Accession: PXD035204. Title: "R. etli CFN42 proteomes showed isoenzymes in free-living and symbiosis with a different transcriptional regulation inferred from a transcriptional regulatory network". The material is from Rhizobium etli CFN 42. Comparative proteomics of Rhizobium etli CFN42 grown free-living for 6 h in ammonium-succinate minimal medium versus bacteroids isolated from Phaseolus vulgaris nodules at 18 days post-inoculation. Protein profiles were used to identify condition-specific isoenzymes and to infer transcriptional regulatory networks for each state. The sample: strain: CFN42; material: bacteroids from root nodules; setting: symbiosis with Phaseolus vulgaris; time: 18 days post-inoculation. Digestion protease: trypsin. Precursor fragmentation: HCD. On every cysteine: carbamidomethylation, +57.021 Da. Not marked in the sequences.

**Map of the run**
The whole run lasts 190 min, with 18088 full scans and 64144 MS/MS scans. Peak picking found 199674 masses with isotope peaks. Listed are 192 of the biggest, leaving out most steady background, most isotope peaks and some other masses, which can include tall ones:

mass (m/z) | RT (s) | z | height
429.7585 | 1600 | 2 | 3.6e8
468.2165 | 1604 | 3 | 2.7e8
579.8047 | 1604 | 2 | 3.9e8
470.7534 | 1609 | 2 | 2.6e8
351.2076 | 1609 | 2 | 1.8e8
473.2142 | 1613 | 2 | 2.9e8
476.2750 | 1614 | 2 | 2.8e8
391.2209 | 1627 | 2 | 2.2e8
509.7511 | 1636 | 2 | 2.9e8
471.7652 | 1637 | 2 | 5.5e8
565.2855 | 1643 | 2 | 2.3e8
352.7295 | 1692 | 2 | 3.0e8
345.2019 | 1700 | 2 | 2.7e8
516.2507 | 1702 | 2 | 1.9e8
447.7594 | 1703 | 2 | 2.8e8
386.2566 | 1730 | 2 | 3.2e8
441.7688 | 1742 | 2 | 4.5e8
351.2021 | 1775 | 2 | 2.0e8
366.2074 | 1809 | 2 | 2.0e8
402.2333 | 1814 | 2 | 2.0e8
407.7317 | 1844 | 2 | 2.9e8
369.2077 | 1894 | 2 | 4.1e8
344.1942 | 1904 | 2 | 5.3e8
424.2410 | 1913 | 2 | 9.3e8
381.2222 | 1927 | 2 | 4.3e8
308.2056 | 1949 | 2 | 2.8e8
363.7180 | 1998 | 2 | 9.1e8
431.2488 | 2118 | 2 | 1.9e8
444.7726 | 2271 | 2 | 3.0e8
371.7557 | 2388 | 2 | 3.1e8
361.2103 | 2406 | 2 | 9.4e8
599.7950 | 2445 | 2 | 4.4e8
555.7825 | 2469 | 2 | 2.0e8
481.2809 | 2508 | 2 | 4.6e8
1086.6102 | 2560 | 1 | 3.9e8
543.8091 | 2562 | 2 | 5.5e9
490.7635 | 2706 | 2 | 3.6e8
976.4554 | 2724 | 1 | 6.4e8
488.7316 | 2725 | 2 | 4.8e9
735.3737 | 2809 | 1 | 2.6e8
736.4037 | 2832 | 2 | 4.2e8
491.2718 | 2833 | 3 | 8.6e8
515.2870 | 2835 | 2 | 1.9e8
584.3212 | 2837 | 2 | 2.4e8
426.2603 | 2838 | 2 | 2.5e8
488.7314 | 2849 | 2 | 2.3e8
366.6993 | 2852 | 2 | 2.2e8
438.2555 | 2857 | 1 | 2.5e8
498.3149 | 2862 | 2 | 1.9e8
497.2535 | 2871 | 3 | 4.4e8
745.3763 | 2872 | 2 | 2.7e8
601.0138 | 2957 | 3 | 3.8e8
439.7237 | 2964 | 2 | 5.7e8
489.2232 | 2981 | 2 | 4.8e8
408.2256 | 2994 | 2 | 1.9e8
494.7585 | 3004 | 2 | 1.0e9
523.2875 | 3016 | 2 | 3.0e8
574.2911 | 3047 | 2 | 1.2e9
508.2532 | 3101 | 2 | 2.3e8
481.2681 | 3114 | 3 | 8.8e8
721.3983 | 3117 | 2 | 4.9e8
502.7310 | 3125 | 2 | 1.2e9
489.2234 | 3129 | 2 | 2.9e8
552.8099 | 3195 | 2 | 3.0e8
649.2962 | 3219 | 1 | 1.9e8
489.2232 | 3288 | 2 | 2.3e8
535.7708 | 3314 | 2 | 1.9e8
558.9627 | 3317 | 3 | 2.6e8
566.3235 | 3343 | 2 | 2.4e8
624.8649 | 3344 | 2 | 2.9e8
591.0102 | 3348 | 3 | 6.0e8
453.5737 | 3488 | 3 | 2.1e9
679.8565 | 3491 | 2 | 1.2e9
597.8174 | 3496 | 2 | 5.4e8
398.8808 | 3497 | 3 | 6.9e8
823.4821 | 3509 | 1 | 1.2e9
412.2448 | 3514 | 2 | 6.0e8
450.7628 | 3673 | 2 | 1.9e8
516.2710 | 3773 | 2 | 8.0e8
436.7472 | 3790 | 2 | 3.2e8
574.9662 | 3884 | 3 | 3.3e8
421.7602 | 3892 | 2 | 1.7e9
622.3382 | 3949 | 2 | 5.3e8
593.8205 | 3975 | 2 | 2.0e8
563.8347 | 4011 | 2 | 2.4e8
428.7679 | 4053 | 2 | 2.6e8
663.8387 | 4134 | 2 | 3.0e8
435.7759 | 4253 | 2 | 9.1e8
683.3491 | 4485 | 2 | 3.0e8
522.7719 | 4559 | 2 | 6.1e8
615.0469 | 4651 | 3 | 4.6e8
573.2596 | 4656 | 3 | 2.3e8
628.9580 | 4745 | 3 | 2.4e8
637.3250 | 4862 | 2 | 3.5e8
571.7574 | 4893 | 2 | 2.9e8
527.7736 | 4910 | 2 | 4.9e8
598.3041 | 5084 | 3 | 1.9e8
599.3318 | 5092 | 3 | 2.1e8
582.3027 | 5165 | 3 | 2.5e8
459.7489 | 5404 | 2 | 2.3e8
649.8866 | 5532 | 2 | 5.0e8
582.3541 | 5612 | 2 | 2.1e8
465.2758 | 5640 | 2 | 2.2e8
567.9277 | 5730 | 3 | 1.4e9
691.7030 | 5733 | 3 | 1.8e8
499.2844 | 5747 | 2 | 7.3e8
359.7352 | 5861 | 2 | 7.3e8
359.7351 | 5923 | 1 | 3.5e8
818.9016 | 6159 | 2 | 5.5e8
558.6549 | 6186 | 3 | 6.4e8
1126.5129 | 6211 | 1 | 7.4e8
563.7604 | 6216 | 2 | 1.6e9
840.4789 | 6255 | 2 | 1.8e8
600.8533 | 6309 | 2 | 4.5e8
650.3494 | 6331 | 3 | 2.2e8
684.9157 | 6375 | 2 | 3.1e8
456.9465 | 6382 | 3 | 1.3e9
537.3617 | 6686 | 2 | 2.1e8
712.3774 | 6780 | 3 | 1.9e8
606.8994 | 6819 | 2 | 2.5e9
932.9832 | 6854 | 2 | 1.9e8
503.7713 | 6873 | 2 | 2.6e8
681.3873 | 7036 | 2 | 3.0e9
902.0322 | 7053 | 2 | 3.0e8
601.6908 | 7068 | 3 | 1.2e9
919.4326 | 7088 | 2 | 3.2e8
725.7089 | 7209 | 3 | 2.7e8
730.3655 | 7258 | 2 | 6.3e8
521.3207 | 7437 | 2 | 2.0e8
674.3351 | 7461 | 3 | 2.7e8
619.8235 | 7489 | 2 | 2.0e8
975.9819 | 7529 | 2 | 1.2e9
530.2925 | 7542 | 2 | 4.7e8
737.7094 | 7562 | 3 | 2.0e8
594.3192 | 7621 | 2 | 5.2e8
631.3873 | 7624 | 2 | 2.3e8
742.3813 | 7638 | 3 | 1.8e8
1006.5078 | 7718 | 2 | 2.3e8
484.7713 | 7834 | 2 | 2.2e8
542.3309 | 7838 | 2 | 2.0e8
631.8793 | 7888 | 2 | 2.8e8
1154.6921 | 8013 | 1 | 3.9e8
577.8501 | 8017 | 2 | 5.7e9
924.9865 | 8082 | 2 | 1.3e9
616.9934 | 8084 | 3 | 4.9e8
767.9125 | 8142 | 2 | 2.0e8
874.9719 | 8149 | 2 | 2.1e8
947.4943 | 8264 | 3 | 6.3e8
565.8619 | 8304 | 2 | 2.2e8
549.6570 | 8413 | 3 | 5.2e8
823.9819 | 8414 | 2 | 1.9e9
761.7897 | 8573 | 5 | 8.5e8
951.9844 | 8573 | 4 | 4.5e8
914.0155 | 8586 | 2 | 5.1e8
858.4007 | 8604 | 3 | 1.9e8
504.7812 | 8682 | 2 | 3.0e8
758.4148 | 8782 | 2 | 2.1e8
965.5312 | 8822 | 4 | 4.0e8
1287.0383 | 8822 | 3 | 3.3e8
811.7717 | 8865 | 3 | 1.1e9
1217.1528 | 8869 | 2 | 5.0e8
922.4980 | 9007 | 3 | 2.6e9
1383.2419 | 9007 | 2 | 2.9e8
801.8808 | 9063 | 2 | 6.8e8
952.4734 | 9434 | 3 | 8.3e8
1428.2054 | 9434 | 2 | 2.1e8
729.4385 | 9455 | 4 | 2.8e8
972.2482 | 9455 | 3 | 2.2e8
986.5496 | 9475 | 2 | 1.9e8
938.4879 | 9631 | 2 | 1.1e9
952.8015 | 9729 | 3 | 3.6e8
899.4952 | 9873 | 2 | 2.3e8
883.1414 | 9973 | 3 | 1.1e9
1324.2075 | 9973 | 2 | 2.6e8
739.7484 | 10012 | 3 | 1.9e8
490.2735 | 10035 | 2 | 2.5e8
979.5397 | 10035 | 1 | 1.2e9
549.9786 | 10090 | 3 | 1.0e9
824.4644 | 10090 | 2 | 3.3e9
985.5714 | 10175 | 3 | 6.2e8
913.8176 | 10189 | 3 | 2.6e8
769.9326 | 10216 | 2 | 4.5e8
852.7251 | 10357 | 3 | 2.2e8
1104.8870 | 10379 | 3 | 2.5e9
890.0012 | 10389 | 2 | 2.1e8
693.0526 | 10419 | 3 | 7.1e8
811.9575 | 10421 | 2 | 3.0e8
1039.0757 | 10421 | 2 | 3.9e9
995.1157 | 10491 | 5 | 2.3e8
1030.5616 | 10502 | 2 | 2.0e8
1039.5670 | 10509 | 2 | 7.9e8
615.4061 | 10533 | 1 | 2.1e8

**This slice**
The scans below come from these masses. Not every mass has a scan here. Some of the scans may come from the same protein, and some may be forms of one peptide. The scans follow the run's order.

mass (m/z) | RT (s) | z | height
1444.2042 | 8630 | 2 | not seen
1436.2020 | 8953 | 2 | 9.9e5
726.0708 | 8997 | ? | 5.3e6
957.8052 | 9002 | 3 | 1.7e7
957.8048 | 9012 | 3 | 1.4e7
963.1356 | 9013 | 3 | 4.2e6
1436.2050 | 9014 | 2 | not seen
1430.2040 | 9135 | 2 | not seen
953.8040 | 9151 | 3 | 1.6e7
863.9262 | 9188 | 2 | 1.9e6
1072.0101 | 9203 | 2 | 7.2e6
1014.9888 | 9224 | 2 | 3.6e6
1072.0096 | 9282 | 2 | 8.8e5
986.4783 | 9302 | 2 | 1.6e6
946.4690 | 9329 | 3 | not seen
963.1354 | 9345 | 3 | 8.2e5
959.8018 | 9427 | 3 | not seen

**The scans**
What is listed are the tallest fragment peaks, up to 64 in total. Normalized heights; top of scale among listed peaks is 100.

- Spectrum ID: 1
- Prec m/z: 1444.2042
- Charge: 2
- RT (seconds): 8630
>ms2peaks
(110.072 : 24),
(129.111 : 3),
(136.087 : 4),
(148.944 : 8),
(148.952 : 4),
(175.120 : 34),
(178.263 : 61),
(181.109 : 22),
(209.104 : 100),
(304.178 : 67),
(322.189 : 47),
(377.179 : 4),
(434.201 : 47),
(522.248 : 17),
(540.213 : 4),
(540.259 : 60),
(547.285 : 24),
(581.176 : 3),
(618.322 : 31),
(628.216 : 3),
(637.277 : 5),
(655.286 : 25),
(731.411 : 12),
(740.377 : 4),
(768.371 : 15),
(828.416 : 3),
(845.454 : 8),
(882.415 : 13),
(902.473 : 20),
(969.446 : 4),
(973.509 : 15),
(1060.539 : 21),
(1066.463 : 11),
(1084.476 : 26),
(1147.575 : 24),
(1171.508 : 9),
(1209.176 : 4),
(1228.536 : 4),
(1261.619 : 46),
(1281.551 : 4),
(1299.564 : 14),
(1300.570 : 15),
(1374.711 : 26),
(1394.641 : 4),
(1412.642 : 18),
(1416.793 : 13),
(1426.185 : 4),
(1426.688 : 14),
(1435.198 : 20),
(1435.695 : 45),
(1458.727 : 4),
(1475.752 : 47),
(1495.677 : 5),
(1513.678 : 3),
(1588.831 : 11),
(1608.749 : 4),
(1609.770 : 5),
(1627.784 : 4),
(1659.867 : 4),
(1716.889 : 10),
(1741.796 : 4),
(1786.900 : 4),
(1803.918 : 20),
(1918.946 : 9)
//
First choice: HALW[Dioxidation]DLNSDSGAITLNSSAGNLAIGSDR
Probability correct: 90%
Explained peaks:
209.104  b2
304.178  b3-H2O
540.259  b4
434.201  y4
322.189  b3
1475.752  y15
1261.619  y13
1435.695  prec-NH3^2
175.120  y1
618.322  y6
1084.476  b9
1374.711  y14
655.286  b5
547.285  y5
1147.575  y12
110.072  H immonium
181.109  a2
1060.539  y11
1435.198  prec-H2O^2
902.473  y9
1803.918  y19
1412.642  b13
522.248  b4-H2O
973.509  y10
1300.570  b12 M+1
768.371  b6
1299.564  b12
882.415  b7
731.411  y7
1066.463  b9-H2O
1588.831  y16
1716.889  y18
1918.946  y20
1171.508  b10
845.454  y8
1609.770  b15-NH3
637.277  b5-H2O
1495.677  b14-H2O
969.446  b8
1458.727  y15-NH3
377.179  y3
1228.536  b11
1394.641  b13-H2O
1786.900  y19-NH3
740.377  a6
1281.551  b12-H2O
1659.867  y17

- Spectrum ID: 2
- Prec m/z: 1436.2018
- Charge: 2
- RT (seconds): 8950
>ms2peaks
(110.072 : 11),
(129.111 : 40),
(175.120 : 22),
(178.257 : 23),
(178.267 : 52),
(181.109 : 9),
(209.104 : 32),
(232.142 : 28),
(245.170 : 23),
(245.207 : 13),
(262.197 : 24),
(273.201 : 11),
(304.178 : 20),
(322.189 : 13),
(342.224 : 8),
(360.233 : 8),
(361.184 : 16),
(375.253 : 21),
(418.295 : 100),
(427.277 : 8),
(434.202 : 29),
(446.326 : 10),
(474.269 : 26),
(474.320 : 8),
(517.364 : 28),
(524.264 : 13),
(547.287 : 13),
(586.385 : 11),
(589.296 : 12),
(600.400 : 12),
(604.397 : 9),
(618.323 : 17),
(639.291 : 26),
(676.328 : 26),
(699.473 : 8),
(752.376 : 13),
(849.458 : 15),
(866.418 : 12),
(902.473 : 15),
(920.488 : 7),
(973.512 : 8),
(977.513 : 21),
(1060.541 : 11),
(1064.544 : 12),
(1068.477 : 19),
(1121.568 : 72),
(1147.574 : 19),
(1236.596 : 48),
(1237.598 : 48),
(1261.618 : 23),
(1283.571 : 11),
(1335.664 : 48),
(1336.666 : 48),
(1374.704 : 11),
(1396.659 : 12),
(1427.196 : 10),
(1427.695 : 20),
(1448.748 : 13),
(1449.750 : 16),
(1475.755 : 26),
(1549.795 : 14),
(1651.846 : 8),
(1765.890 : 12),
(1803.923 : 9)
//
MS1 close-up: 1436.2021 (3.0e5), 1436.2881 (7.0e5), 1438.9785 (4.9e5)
Relative to scan 1, the neutral mass is about 16.00 Da lighter. Shared peaks include that scan's y9, y10, y11, y12, y13, y14, y15 and y19. Shifted by that mass: scan 1's b4 to 524.264, b5 to 639.291, b6 to 752.376, b7 to 866.418, b9 to 1068.477.
First choice: HALW[Oxidation]DLNSDSGAITLNSSAGNLAIGSDR
Probability correct: 90%
Explained peaks:
209.104  b2
434.202  y4
1475.755  y15
639.291  b5
1261.618  y13
175.120  y1
304.178  b3-H2O
1427.695  prec-NH3^2
1147.574  y12
1068.477  b9
618.323  y6
902.473  y9
322.189  b3
547.287  y5
524.264  b4
752.376  b6
866.418  b7
1396.659  b13
1060.541  y11
1283.571  b12
110.072  H immonium
1374.704  y14
1427.196  prec-H2O^2
1803.923  y19
181.109  a2
973.512  y10

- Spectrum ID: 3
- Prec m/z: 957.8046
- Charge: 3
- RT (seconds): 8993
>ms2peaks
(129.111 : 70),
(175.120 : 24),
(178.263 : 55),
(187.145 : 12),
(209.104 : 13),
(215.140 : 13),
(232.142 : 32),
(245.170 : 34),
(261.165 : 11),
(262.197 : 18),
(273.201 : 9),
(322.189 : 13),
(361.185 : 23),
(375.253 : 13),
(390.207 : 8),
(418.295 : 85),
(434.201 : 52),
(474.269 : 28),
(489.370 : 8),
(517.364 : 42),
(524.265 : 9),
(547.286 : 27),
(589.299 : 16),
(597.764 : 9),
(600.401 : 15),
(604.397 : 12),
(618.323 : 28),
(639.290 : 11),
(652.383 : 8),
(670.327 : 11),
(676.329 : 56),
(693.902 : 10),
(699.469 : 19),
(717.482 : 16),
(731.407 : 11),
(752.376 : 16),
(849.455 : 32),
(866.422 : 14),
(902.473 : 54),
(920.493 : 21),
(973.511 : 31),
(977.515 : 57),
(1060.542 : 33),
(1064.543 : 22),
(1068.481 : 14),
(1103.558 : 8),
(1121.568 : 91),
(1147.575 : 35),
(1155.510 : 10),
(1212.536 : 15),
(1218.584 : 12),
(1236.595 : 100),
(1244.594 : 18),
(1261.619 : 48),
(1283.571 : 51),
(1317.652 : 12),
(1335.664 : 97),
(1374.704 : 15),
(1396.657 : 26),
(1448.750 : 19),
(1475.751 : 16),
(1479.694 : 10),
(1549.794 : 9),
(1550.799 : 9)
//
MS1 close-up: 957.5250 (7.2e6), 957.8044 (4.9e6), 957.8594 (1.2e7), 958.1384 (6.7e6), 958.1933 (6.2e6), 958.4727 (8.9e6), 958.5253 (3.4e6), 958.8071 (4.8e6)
Same neutral mass as scan 2, in a different charge state. Recurring here: scan 2's y6, y9, y10, y11, y12, y13, y14 and y15.
First choice: HALW[Oxidation]DLNSDSGAITLNSSAGNLAIGSDR
Probability correct: 90%
Explained peaks:
902.473  y9
434.201  y4
1283.571  b12
1261.619  y13
1147.575  y12
1060.542  y11
973.511  y10
618.323  y6
547.286  y5
1396.657  b13
175.120  y1
1244.594  y13-NH3
1475.751  y15
752.376  b6
1212.536  b11
1374.704  y14
866.422  b7
1068.481  b9
209.104  b2
322.189  b3
731.407  y7
639.290  b5
1479.694  b14-H2O
1155.510  b10
524.265  b4
597.764  b11-H2O^2

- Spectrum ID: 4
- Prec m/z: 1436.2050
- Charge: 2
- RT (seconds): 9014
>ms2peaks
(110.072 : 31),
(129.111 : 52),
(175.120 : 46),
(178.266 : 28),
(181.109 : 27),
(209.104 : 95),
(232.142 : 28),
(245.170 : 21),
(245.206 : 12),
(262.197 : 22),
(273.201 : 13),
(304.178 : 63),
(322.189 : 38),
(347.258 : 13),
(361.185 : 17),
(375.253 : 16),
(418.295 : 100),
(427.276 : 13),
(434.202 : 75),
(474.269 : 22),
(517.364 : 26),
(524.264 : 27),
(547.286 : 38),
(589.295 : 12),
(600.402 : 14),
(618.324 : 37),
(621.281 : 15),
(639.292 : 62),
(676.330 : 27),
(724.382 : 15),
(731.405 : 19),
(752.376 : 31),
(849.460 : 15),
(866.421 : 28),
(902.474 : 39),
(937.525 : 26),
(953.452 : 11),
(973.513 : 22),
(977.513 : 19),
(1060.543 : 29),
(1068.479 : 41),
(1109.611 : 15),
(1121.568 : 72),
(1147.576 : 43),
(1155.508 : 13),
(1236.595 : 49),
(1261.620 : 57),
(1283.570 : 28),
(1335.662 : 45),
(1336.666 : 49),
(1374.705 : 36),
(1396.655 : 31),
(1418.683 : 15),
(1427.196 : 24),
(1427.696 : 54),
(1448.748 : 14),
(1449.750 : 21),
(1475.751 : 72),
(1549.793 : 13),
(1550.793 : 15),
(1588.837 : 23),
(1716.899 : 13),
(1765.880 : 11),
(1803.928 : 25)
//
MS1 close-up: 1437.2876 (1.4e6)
The same neutral mass as scan 3, in a different charge state and at about the same time. The peaks in common include scan 3's y7, y9, y10, y11, y12, y13, y14 and y15.
First choice: HALW[Oxidation]DLNSDSGAITLNSSAGNLAIGSDR
Probability correct: 90%
Explained peaks:
209.104  b2
434.202  y4
1475.751  y15
304.178  b3-H2O
639.292  b5
1261.620  y13
1427.696  prec-NH3^2
175.120  y1
1147.576  y12
1068.479  b9
902.474  y9
322.189  b3
547.286  y5
618.324  y6
1374.705  y14
110.072  H immonium
1396.655  b13
752.376  b6
1060.543  y11
866.421  b7
1283.570  b12
181.109  a2
524.264  b4
1803.928  y19
1427.196  prec-H2O^2
1588.837  y16
973.513  y10
731.405  y7
621.281  b5-H2O
724.382  a6
1155.508  b10
1716.899  y18
953.452  b8

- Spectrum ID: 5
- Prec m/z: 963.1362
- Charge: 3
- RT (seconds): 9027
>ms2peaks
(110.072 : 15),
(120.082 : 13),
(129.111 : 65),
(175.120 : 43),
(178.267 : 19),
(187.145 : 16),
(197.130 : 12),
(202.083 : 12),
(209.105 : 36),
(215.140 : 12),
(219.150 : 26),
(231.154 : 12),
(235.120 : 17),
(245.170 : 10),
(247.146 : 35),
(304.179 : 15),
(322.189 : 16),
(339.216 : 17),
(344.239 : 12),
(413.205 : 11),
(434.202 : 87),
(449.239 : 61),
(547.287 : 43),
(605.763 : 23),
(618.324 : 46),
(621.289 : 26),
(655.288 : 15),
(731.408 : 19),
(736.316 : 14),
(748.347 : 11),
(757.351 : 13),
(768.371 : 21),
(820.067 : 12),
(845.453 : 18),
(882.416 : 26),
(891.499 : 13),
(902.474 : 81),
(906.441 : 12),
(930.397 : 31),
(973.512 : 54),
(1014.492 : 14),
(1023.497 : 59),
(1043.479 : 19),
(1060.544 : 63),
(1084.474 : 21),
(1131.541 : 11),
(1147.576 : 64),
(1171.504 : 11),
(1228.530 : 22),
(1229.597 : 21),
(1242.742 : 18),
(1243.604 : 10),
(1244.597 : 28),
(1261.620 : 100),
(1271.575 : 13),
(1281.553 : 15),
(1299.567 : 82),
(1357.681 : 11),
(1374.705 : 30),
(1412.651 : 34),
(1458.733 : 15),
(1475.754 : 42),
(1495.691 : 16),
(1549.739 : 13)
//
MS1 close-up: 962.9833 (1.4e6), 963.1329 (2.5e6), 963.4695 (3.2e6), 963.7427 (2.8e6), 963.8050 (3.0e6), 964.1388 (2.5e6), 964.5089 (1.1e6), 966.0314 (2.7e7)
Same neutral mass as scan 1, in a different charge state, but 7 min later. The peaks in common include that scan's y8, y9, y10, y11, y12, y13, y14 and y15.
First choice: HALW[Dioxidation]DLNSDSGAITLNSSAGNLAIGSDR
Probability correct: 90%
Explained peaks:
1261.620  y13
434.202  y4
1299.567  b12
902.474  y9
1147.576  y12
1060.544  y11
973.512  y10
618.324  y6
175.120  y1
547.287  y5
1475.754  y15
209.105  b2
1412.651  b13
1374.705  y14
1244.597  y13-NH3
882.416  b7
605.763  b11-H2O^2
1228.530  b11
768.371  b6
1084.474  b9
731.408  y7
845.453  y8
1495.691  b14-H2O
322.189  b3
187.145  int IT-CO
1281.553  b12-H2O
110.072  H immonium
304.179  b3-H2O
1458.733  y15-NH3
655.288  b5
757.351  b14^2
1271.575  a12
215.140  int IT
202.083  int NS
197.130  int IT-H2O
1357.681  y14-NH3
1171.504  b10
748.347  b14-H2O^2
1243.604  y13-H2O

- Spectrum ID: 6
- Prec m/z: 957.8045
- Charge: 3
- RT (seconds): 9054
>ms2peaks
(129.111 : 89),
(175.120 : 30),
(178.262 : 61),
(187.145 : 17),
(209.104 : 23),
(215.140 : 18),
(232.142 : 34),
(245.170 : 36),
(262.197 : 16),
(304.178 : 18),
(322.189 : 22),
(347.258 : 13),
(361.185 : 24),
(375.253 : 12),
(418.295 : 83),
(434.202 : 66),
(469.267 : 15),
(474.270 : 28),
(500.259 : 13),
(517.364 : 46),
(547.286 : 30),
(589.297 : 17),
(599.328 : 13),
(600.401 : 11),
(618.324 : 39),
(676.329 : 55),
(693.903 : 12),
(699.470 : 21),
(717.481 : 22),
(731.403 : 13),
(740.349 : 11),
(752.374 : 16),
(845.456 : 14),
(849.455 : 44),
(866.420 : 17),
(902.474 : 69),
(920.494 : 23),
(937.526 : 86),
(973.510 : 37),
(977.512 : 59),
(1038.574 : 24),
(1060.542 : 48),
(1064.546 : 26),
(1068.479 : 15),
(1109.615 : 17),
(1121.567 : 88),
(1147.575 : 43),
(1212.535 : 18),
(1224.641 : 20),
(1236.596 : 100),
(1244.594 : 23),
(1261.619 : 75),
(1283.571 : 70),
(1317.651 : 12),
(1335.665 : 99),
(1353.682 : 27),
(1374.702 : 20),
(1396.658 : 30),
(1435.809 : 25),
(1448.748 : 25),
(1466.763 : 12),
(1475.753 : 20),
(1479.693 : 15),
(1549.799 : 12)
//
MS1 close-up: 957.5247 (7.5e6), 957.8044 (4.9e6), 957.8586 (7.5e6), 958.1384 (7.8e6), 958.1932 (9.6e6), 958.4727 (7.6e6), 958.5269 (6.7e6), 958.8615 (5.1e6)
The same precursor as scan 3. The peaks in common include that scan's y7, y9, y10, y11, y12, y13, y14 and y15.
First choice: HALW[Oxidation]DLNSDSGAITLNSSAGNLAIGSDR
Probability correct: 70%
Other candidates: something else (30%)
Explained peaks:
1261.619  y13
1283.571  b12
902.474  y9
434.202  y4
1060.542  y11
1147.575  y12
618.324  y6
973.510  y10
175.120  y1
1396.658  b13
547.286  y5
1244.594  y13-NH3
209.104  b2
322.189  b3
1475.753  y15
1374.702  y14
304.178  b3-H2O
1212.535  b11
866.420  b7
752.374  b6
1479.693  b14-H2O
1068.479  b9
845.456  y8
731.403  y7
740.349  b14-H2O^2

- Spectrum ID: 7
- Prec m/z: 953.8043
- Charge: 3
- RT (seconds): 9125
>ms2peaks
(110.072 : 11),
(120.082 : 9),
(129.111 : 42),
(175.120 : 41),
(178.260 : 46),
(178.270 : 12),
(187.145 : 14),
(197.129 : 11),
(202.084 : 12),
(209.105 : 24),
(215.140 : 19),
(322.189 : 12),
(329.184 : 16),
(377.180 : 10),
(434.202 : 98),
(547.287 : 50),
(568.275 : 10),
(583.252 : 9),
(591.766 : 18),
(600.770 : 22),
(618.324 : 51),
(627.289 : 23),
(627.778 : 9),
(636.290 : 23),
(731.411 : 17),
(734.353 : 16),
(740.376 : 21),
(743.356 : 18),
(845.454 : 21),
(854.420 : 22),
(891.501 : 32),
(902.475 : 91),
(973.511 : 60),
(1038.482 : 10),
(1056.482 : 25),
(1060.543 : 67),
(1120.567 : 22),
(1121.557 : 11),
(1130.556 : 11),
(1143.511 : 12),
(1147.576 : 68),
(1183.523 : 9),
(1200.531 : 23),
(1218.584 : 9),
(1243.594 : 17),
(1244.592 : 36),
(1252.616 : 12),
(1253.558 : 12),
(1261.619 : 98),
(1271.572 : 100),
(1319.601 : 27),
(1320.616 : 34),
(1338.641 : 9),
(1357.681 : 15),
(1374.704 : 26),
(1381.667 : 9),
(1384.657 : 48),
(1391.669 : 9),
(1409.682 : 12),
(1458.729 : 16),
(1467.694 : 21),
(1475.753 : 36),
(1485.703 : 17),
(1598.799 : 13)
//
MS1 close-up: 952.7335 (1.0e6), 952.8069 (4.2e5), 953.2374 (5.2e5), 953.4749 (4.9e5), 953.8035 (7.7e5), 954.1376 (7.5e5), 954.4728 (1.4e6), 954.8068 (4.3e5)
Compared with scan 2, this peptide measures about 12.00 Da lighter. Recurring here: scan 2's y6, y9, y10, y11, y12, y13, y14 and y15. Moved by the same mass: scan 2's b5 to 627.289, b6 to 740.376, b7 to 854.420, b9 to 1056.482, b12 to 1271.572.
First choice: HALW[Trp->Kynurenin]DLNSDSGAITLNSSAGNLAIGSDR
Probability correct: 85%
Other candidates: something else (15%)
Explained peaks:
1271.572  b12
434.202  y4
1261.619  y13
902.475  y9
1147.576  y12
1060.543  y11
973.511  y10
618.324  y6
547.287  y5
1384.657  b13
175.120  y1
1475.753  y15
1244.592  y13-NH3
1374.704  y14
1056.482  b9
209.105  b2
627.289  b5
1200.531  b11
636.290  b12^2
600.770  b11^2
854.420  b7
1467.694  b14-H2O
845.454  y8
740.376  b6
215.140  int IT
743.356  b14^2
591.766  b11-H2O^2
731.411  y7
1485.703  b14
1458.729  y15-NH3
329.184  int TLN
734.353  b14-H2O^2
1357.681  y14-NH3
187.145  int IT-CO
1598.799  b15
322.189  b3
202.084  int NS
1143.511  b10
1253.558  b12-H2O
1130.556  y12-NH3
110.072  H immonium
1121.557  b22^2
197.129  int IT-H2O
377.180  y3
627.778  b12-NH3^2

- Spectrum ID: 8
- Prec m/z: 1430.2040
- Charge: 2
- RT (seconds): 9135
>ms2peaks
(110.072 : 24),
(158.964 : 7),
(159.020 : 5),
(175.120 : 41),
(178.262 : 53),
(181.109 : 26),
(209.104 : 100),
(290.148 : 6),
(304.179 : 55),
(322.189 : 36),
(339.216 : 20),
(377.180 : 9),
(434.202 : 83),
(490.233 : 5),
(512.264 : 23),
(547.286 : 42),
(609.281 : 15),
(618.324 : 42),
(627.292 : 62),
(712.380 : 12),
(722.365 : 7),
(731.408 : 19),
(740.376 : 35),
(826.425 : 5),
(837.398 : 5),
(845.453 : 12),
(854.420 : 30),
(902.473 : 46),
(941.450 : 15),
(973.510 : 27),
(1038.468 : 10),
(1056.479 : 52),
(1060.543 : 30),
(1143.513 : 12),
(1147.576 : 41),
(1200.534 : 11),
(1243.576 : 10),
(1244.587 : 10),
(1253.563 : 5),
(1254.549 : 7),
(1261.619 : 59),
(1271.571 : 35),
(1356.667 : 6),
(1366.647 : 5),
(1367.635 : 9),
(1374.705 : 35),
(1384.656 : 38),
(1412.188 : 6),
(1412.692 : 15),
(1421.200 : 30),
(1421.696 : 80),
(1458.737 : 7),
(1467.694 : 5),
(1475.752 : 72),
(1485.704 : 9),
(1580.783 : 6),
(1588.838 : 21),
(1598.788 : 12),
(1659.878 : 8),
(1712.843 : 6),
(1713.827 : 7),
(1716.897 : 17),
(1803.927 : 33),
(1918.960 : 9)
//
The same neutral mass as scan 7, at another charge and at about the same time. Recurring here: that scan's y8, y9, y10, y11, y12, y13, y14 and y15.
First choice: HALW[Trp->Kynurenin]DLNSDSGAITLNSSAGNLAIGSDR
Probability correct: 90%
Explained peaks:
209.104  b2
434.202  y4
1421.696  prec-NH3^2
1475.752  y15
627.292  b5
1261.619  y13
304.179  b3-H2O
1056.479  b9
902.473  y9
547.286  y5
618.324  y6
1147.576  y12
175.120  y1
1384.656  b13
322.189  b3
1374.705  y14
740.376  b6
1271.571  b12
1803.927  y19
1421.200  prec-H2O^2
854.420  b7
1060.543  y11
973.510  y10
181.109  a2
110.072  H immonium
512.264  b4
1588.838  y16
731.408  y7
1716.897  y18
609.281  b5-H2O
941.450  b8
1598.788  b15
712.380  a6
845.453  y8
1143.513  b10
1200.534  b11
1038.468  b9-H2O
1244.587  y13-NH3
1243.576  a12
377.180  y3
1485.704  b14
1367.635  b13-NH3
1918.960  y20
1659.878  y17
1458.737  y15-NH3
1254.549  b12-NH3
722.365  b6-H2O
290.148  y2
1356.667  a13
1712.843  b16
1580.783  b15-H2O
1366.647  b13-H2O
1253.563  b12-H2O
837.398  b7-NH3
1467.694  b14-H2O
826.425  a7
490.233  int ALW[Trp->Kynurenin]D

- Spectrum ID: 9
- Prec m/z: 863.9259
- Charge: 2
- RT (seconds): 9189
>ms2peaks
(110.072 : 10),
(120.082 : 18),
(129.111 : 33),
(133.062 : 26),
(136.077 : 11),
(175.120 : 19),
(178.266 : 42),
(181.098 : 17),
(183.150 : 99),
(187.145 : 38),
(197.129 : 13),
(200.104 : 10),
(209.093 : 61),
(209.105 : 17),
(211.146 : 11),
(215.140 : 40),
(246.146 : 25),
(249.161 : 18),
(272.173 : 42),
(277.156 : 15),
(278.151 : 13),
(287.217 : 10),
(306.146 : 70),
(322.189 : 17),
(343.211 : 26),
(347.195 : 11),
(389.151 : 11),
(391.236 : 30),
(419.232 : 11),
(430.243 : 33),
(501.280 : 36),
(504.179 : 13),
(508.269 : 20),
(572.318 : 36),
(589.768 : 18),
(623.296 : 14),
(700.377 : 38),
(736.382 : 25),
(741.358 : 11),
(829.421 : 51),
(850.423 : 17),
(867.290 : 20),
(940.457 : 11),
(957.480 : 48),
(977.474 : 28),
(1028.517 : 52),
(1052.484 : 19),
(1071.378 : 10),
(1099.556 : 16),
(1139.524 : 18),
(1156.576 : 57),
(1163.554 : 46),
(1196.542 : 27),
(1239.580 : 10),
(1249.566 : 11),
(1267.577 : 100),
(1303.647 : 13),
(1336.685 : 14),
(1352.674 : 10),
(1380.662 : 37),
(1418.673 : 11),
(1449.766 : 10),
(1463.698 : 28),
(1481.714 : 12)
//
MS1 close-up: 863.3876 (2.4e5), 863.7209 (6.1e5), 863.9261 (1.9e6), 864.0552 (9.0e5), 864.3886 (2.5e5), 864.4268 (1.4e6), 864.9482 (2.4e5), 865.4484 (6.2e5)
First choice: HALWDLNSDSGAITLN
Probability correct: 99%
Explained peaks:
1267.577  b12
1380.662  b13
1463.698  b14-H2O
1196.542  b11
133.062  y1
246.146  y2
736.382  b6
508.269  b4
1052.484  b9
589.768  b11-H2O^2
1139.524  b10
209.105  b2
322.189  b3
850.423  b7
623.296  b5
1481.714  b14
741.358  b14^2
1249.566  b12-H2O
347.195  y3
1239.580  a12
1352.674  a13
110.072  H immonium

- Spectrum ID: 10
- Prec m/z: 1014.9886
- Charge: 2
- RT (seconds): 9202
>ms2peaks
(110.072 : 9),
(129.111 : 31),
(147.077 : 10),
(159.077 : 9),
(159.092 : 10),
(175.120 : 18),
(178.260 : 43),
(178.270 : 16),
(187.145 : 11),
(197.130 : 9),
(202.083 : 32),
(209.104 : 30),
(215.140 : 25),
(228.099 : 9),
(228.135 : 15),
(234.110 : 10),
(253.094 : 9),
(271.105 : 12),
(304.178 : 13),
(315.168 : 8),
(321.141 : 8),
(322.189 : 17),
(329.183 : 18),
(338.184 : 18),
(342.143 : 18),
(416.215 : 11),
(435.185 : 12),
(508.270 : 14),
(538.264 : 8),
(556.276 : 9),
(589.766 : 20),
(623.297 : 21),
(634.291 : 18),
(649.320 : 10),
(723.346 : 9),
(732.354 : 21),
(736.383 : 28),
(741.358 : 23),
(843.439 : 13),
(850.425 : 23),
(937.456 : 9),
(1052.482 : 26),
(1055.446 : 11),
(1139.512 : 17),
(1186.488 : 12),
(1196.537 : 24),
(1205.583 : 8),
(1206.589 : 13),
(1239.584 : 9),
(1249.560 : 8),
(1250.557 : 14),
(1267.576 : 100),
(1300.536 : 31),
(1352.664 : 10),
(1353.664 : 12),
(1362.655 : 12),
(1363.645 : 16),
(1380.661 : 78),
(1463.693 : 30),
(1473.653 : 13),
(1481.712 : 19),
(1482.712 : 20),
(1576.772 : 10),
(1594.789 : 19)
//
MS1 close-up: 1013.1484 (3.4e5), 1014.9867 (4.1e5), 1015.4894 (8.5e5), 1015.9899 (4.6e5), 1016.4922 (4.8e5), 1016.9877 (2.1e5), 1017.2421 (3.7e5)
Compared with scan 9, this peptide measures about 302.13 Da heavier. Shared peaks include scan 9's b7, b9, b10, b11, b12, b13, b14 and b14^2. Moved by the same mass: that scan's y1 to 435.185 (y5 here), y3 to 649.320 (y7 here).
First choice: HALWDLNSDSGAITLNSSAG
Probability correct: 99%
Explained peaks:
1267.576  b12
1380.661  b13
202.083  int NS
209.104  b2
1463.693  b14-H2O
736.383  b6
1052.482  b9
215.140  int IT
1196.537  b11
741.358  b14^2
850.425  b7
623.297  b5
732.354  b14-H2O^2
1482.712  b14 M+1
589.766  b11-H2O^2
1481.712  b14
1594.789  b15
634.291  b12^2
329.183  int TLN
322.189  b3
1139.512  b10
1363.645  b13-NH3
228.135  int LN
1250.557  b12-NH3
508.270  b4
304.178  b3-H2O
1353.664  a13 M+1
435.185  y5
1362.655  b13-H2O
187.145  int IT-CO
416.215  int TLNS
1576.772  b15-H2O
159.092  W immonium
649.320  y7
147.077  y2
1352.664  a13
234.110  y3
1239.584  a12
197.130  int IT-H2O
937.456  b8
110.072  H immonium
159.077  int SA
1249.560  b12-H2O
321.141  y4
315.168  int LNS

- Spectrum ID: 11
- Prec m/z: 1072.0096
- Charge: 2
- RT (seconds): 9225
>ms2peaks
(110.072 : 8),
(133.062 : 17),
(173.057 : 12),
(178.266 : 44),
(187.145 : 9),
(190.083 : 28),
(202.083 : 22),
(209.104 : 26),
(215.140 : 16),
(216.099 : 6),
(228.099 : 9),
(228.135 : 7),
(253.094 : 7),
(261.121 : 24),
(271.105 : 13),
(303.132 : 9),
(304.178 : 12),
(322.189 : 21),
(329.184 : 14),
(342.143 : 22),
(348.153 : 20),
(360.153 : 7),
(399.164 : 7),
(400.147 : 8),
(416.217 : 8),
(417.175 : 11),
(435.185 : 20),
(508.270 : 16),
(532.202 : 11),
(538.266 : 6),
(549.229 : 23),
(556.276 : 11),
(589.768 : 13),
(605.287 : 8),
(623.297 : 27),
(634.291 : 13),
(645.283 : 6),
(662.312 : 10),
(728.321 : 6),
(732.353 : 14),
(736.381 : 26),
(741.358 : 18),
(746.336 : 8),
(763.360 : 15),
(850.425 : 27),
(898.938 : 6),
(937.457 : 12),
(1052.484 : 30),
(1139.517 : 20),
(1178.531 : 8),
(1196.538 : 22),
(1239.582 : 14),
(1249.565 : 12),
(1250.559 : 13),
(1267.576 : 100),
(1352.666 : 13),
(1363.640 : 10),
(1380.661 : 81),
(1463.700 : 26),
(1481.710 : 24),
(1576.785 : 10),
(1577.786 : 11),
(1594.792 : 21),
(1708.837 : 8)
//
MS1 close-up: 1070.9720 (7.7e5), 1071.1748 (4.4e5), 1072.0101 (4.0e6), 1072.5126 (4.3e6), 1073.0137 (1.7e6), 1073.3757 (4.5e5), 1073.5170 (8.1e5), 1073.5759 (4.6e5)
Relative to scan 10, the neutral mass is about 114.04 Da heavier. Shared peaks include scan 10's b10, b11, b12, b12^2, b13, b14, b14^2 and b15. Shifted by that mass: that scan's y2 to 261.121 (y3 here), y3 to 348.153 (y4 here), y4 to 435.185 (y5 here), y5 to 549.229 (y6 here), y7 to 763.360 (y8 here).
First choice: HALWDLNSDSGAITLNSSAGN
Probability correct: 99%
Explained peaks:
1267.576  b12
1380.661  b13
1052.484  b9
190.083  y2
850.425  b7
623.297  b5
1463.700  b14-H2O
209.104  b2
736.381  b6
261.121  y3
1481.710  b14
549.229  y6
1196.538  b11
202.083  int NS
322.189  b3
1594.792  b15
348.153  y4
435.185  y5
1139.517  b10
741.358  b14^2
133.062  y1
215.140  int IT
508.270  b4
763.360  y8
1239.582  a12
329.184  int TLN
732.353  b14-H2O^2
1250.559  b12-NH3
634.291  b12^2
589.768  b11-H2O^2
1352.666  a13
937.457  b8
1249.565  b12-H2O
304.178  b3-H2O
173.057  y2-NH3
417.175  y5-H2O
532.202  y6-NH3
1577.786  b15-H2O M+1
1363.640  b13-NH3
662.312  y7
1576.785  b15-H2O
303.132  int SSAG
187.145  int IT-CO
1178.531  b11-H2O
1708.837  b16
416.217  int TLNS
746.336  y8-NH3
605.287  b5-H2O
110.072  H immonium
228.135  int LN
360.153  int NSSA
645.283  y7-NH3
216.099  int SGA

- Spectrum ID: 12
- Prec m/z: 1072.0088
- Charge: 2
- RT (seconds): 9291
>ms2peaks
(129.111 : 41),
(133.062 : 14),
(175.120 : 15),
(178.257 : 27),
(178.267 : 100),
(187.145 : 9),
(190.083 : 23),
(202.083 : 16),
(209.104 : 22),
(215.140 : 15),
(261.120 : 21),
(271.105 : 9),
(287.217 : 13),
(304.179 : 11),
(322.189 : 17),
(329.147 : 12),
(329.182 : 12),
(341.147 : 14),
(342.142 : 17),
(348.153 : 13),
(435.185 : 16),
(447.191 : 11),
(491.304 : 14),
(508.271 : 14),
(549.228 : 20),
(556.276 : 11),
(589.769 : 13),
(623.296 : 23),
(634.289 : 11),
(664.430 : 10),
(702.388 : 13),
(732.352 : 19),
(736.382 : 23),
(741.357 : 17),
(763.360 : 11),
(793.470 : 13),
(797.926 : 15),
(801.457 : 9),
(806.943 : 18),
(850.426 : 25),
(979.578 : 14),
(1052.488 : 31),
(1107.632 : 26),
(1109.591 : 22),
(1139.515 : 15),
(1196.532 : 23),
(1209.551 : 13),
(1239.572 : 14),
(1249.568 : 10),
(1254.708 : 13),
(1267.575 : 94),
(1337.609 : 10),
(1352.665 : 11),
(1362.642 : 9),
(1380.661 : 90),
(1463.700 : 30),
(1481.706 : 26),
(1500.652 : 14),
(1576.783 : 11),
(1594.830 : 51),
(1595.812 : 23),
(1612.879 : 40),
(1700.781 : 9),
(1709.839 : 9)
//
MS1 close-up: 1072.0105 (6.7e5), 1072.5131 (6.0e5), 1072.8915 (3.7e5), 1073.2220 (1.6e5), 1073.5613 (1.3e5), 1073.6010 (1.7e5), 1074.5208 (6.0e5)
The same precursor as scan 11. Recurring here: scan 11's b14^2, y1, y2, y3, y4, y5, y6 and y8.
First choice: HALWDLNSDSGAITLNSSAGN
Probability correct: 99%
Explained peaks:
1267.575  b12
1380.661  b13
1052.488  b9
1463.700  b14-H2O
1481.706  b14
850.426  b7
623.296  b5
1196.532  b11
736.382  b6
190.083  y2
209.104  b2
261.120  y3
549.228  y6
732.352  b14-H2O^2
322.189  b3
741.357  b14^2
202.083  int NS
435.185  y5
1139.515  b10
215.140  int IT
508.271  b4
133.062  y1
348.153  y4
589.769  b11-H2O^2
329.182  int TLN
634.289  b12^2
304.179  b3-H2O
1576.783  b15-H2O
1352.665  a13
763.360  y8
1249.568  b12-H2O
1362.642  b13-H2O
187.145  int IT-CO

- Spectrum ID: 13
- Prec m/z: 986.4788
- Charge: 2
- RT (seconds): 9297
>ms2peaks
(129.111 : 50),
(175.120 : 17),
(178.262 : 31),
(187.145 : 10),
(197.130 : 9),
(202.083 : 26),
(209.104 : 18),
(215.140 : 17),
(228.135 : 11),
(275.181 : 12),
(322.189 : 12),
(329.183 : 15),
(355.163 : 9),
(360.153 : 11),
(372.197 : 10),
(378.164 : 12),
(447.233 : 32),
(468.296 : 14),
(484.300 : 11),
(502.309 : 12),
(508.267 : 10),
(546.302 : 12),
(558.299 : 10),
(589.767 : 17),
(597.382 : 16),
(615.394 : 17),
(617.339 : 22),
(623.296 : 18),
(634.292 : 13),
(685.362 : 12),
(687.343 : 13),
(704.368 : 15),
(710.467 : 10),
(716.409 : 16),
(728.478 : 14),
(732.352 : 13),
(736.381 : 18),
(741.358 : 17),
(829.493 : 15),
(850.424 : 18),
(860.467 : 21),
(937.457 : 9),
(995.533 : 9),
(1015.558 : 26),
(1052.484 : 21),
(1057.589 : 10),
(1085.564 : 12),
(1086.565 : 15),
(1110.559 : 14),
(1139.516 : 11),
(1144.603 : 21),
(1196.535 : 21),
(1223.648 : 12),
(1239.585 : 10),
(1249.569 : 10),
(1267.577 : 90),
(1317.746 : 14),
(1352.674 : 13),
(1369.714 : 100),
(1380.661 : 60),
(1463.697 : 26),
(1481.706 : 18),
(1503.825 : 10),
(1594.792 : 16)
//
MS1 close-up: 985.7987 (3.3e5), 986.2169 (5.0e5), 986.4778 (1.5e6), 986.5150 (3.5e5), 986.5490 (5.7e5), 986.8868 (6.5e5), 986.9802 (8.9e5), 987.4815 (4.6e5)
Compared with scan 10, this peptide measures about 57.02 Da lighter. Shared peaks include scan 10's b10, b11, b12, b12^2, b13, b14, b14^2 and b15. Shifted by that mass: that scan's y5 to 378.164 (y4 here).
First choice: HALWDLNSDSGAITLNSSA
Probability correct: 99%
Explained peaks:
1267.577  b12
1380.661  b13
1463.697  b14-H2O
1196.535  b11
1052.484  b9
736.381  b6
1481.706  b14
850.424  b7
209.104  b2
623.296  b5
589.767  b11-H2O^2
741.358  b14^2
1594.792  b15
329.183  int TLN
732.352  b14-H2O^2
1352.674  a13
634.292  b12^2
378.164  y4
322.189  b3
1139.516  b10
360.153  y4-H2O
1249.569  b12-H2O
508.267  b4
1239.585  a12
937.457  b8

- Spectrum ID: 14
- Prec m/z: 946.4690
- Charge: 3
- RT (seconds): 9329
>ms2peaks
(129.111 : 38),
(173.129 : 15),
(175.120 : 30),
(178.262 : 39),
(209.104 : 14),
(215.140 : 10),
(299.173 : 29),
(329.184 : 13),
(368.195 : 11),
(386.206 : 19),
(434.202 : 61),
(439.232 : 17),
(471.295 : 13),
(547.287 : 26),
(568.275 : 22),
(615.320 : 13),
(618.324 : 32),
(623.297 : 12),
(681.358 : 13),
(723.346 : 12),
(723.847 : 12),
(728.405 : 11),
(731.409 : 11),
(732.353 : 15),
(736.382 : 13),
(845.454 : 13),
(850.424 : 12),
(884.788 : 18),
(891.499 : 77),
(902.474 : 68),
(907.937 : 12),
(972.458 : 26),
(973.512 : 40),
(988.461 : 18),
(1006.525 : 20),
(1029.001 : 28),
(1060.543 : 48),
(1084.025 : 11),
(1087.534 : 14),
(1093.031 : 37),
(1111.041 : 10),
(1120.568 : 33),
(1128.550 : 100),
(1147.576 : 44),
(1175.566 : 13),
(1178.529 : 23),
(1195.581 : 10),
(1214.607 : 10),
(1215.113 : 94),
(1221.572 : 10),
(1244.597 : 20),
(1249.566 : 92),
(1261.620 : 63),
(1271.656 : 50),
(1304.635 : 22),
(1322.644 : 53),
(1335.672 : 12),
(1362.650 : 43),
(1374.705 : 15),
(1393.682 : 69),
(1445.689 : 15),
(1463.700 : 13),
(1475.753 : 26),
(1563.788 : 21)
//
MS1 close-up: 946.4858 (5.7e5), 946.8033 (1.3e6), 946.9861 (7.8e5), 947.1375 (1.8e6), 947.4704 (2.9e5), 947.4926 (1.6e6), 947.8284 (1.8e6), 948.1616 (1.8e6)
First choice: HALWDLNSDS[Dehydrated]GAITLNSSAGNLAIGSDR
Probability correct: 30%
Other candidates: HALWDLNSD[Dehydrated]SGAITLNSSAGNLAIGSDR (30%); HALWDLNS[Dehydrated]DSGAITLNSSAGNLAIGSDR (25%)
Same sequence; the site is what is uncertain.
Explained peaks (first sequence):
1249.566  b12
902.474  y9
1261.620  y13
434.202  y4
1060.543  y11
1147.576  y12
1362.650  b13
973.512  y10
618.324  y6
175.120  y1
299.173  int NLA
547.287  y5
1475.753  y15
1178.529  b11
1244.597  y13-NH3
988.461  b20-NH3^2
1374.705  y14
732.353  b14^2
1445.689  b14-H2O
209.104  b2
1463.700  b14
736.382  b6
329.184  int TLN
845.454  y8
723.847  b14-NH3^2
623.297  b5
723.346  b14-H2O^2
850.424  b7
731.409  y7
215.140  int IT
1221.572  a12

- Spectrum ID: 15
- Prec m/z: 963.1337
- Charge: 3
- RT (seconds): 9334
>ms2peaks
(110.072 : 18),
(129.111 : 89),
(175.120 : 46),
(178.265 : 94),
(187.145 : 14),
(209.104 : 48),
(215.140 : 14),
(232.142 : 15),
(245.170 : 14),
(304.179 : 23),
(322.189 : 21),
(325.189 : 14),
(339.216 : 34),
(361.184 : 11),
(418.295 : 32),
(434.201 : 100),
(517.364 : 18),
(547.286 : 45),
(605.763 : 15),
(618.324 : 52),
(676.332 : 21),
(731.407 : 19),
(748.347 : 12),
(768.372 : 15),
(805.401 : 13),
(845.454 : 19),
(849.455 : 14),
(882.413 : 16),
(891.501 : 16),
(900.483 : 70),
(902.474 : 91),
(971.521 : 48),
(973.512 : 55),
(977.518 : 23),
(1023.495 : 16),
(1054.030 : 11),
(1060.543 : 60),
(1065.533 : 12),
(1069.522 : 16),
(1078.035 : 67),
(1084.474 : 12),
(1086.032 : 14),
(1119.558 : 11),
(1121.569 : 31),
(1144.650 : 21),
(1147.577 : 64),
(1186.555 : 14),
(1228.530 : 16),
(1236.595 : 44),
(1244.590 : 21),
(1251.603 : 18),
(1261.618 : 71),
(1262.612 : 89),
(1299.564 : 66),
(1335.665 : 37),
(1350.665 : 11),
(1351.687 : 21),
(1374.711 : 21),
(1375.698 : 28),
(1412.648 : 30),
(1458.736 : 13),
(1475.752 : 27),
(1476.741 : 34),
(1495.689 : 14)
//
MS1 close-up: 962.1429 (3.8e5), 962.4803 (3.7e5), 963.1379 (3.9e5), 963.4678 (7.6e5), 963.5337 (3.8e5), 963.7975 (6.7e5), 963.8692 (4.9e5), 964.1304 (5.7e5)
Same precursor as scan 5, but 5 min later. Shared peaks include that scan's y8, y9, y10, y11, y12, y13, y14 and y15.
First choice: HALW[Dioxidation]DLNSDSGAITLNSSAGNLAIGSDR
Probability correct: 85%
Other candidates: something else (15%)
Explained peaks:
434.201  y4
902.474  y9
1262.612  y13 M+1
1261.618  y13
1299.564  b12
1147.577  y12
1060.543  y11
973.512  y10
618.324  y6
209.104  b2
175.120  y1
547.286  y5
1412.648  b13
1475.752  y15
304.179  b3-H2O
1244.590  y13-NH3
322.189  b3
1374.711  y14
845.454  y8
731.407  y7
110.072  H immonium
882.413  b7
1228.530  b11
605.763  b11-H2O^2
768.372  b6
215.140  int IT
1495.689  b14-H2O
187.145  int IT-CO
1458.736  y15-NH3
748.347  b14-H2O^2
1084.474  b9

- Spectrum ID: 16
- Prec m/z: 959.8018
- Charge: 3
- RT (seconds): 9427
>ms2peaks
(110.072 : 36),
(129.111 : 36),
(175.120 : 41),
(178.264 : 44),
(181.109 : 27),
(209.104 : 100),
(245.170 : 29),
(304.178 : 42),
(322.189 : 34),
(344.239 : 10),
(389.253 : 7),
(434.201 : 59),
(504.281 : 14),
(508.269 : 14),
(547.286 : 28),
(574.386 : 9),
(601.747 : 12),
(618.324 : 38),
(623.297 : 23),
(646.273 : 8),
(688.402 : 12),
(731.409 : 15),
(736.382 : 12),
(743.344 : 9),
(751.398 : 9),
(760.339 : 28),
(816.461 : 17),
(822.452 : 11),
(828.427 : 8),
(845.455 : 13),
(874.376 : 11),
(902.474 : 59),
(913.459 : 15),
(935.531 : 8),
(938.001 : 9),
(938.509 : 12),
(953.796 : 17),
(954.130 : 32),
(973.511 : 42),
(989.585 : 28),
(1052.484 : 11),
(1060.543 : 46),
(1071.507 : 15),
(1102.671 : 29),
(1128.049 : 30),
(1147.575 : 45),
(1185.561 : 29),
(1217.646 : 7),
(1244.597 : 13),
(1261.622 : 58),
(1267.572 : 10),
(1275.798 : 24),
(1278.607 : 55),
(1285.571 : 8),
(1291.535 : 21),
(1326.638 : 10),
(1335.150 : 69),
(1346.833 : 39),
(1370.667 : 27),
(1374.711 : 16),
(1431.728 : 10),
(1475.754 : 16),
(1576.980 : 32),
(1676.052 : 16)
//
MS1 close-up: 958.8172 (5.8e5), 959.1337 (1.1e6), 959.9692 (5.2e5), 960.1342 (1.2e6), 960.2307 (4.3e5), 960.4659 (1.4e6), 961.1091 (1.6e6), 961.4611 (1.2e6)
First choice: no confident match

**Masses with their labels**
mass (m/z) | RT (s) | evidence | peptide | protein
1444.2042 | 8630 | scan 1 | HALW[Dioxidation]DLNSDSGAITLNSSAGNLAIGSDR | Hypothetical conserved protein (Q2K2M2)
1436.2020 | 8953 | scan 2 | HALW[Oxidation]DLNSDSGAITLNSSAGNLAIGSDR | Hypothetical conserved protein (Q2K2M2)
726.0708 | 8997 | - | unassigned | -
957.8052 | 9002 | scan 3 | HALW[Oxidation]DLNSDSGAITLNSSAGNLAIGSDR | Hypothetical conserved protein (Q2K2M2)
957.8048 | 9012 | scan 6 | HALW[Oxidation]DLNSDSGAITLNSSAGNLAIGSDR (uncertain) | Hypothetical conserved protein (Q2K2M2), if the peptide is right
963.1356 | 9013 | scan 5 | HALW[Dioxidation]DLNSDSGAITLNSSAGNLAIGSDR | Hypothetical conserved protein (Q2K2M2)
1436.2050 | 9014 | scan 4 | HALW[Oxidation]DLNSDSGAITLNSSAGNLAIGSDR | Hypothetical conserved protein (Q2K2M2)
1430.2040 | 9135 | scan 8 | HALW[Trp->Kynurenin]DLNSDSGAITLNSSAGNLAIGSDR | Hypothetical conserved protein (Q2K2M2)
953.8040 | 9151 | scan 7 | HALW[Trp->Kynurenin]DLNSDSGAITLNSSAGNLAIGSDR | Hypothetical conserved protein (Q2K2M2)
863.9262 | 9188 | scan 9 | HALWDLNSDSGAITLN | Hypothetical conserved protein (Q2K2M2)
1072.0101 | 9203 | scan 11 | HALWDLNSDSGAITLNSSAGN | Hypothetical conserved protein (Q2K2M2)
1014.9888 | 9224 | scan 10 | HALWDLNSDSGAITLNSSAG | Hypothetical conserved protein (Q2K2M2)
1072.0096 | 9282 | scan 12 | HALWDLNSDSGAITLNSSAGN | Hypothetical conserved protein (Q2K2M2)
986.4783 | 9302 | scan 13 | HALWDLNSDSGAITLNSSA | Hypothetical conserved protein (Q2K2M2)
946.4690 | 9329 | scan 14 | HALWDLNSDS[Dehydrated]GAITLNSSAGNLAIGSDR (site uncertain) | Hypothetical conserved protein (Q2K2M2)
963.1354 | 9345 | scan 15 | HALW[Dioxidation]DLNSDSGAITLNSSAGNLAIGSDR | Hypothetical conserved protein (Q2K2M2)
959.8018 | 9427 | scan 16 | unassigned | -

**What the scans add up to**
- Scans 1, 2, 3, 4, 5, 7, 8, 9, 10, 11, 12, 13, 14 and 15: 5 peptides of Hypothetical conserved protein (RHE_PA00136, Q2K2M2). These scans cover residues 39-66 of its 150 residues. Scan 6 may belong here too.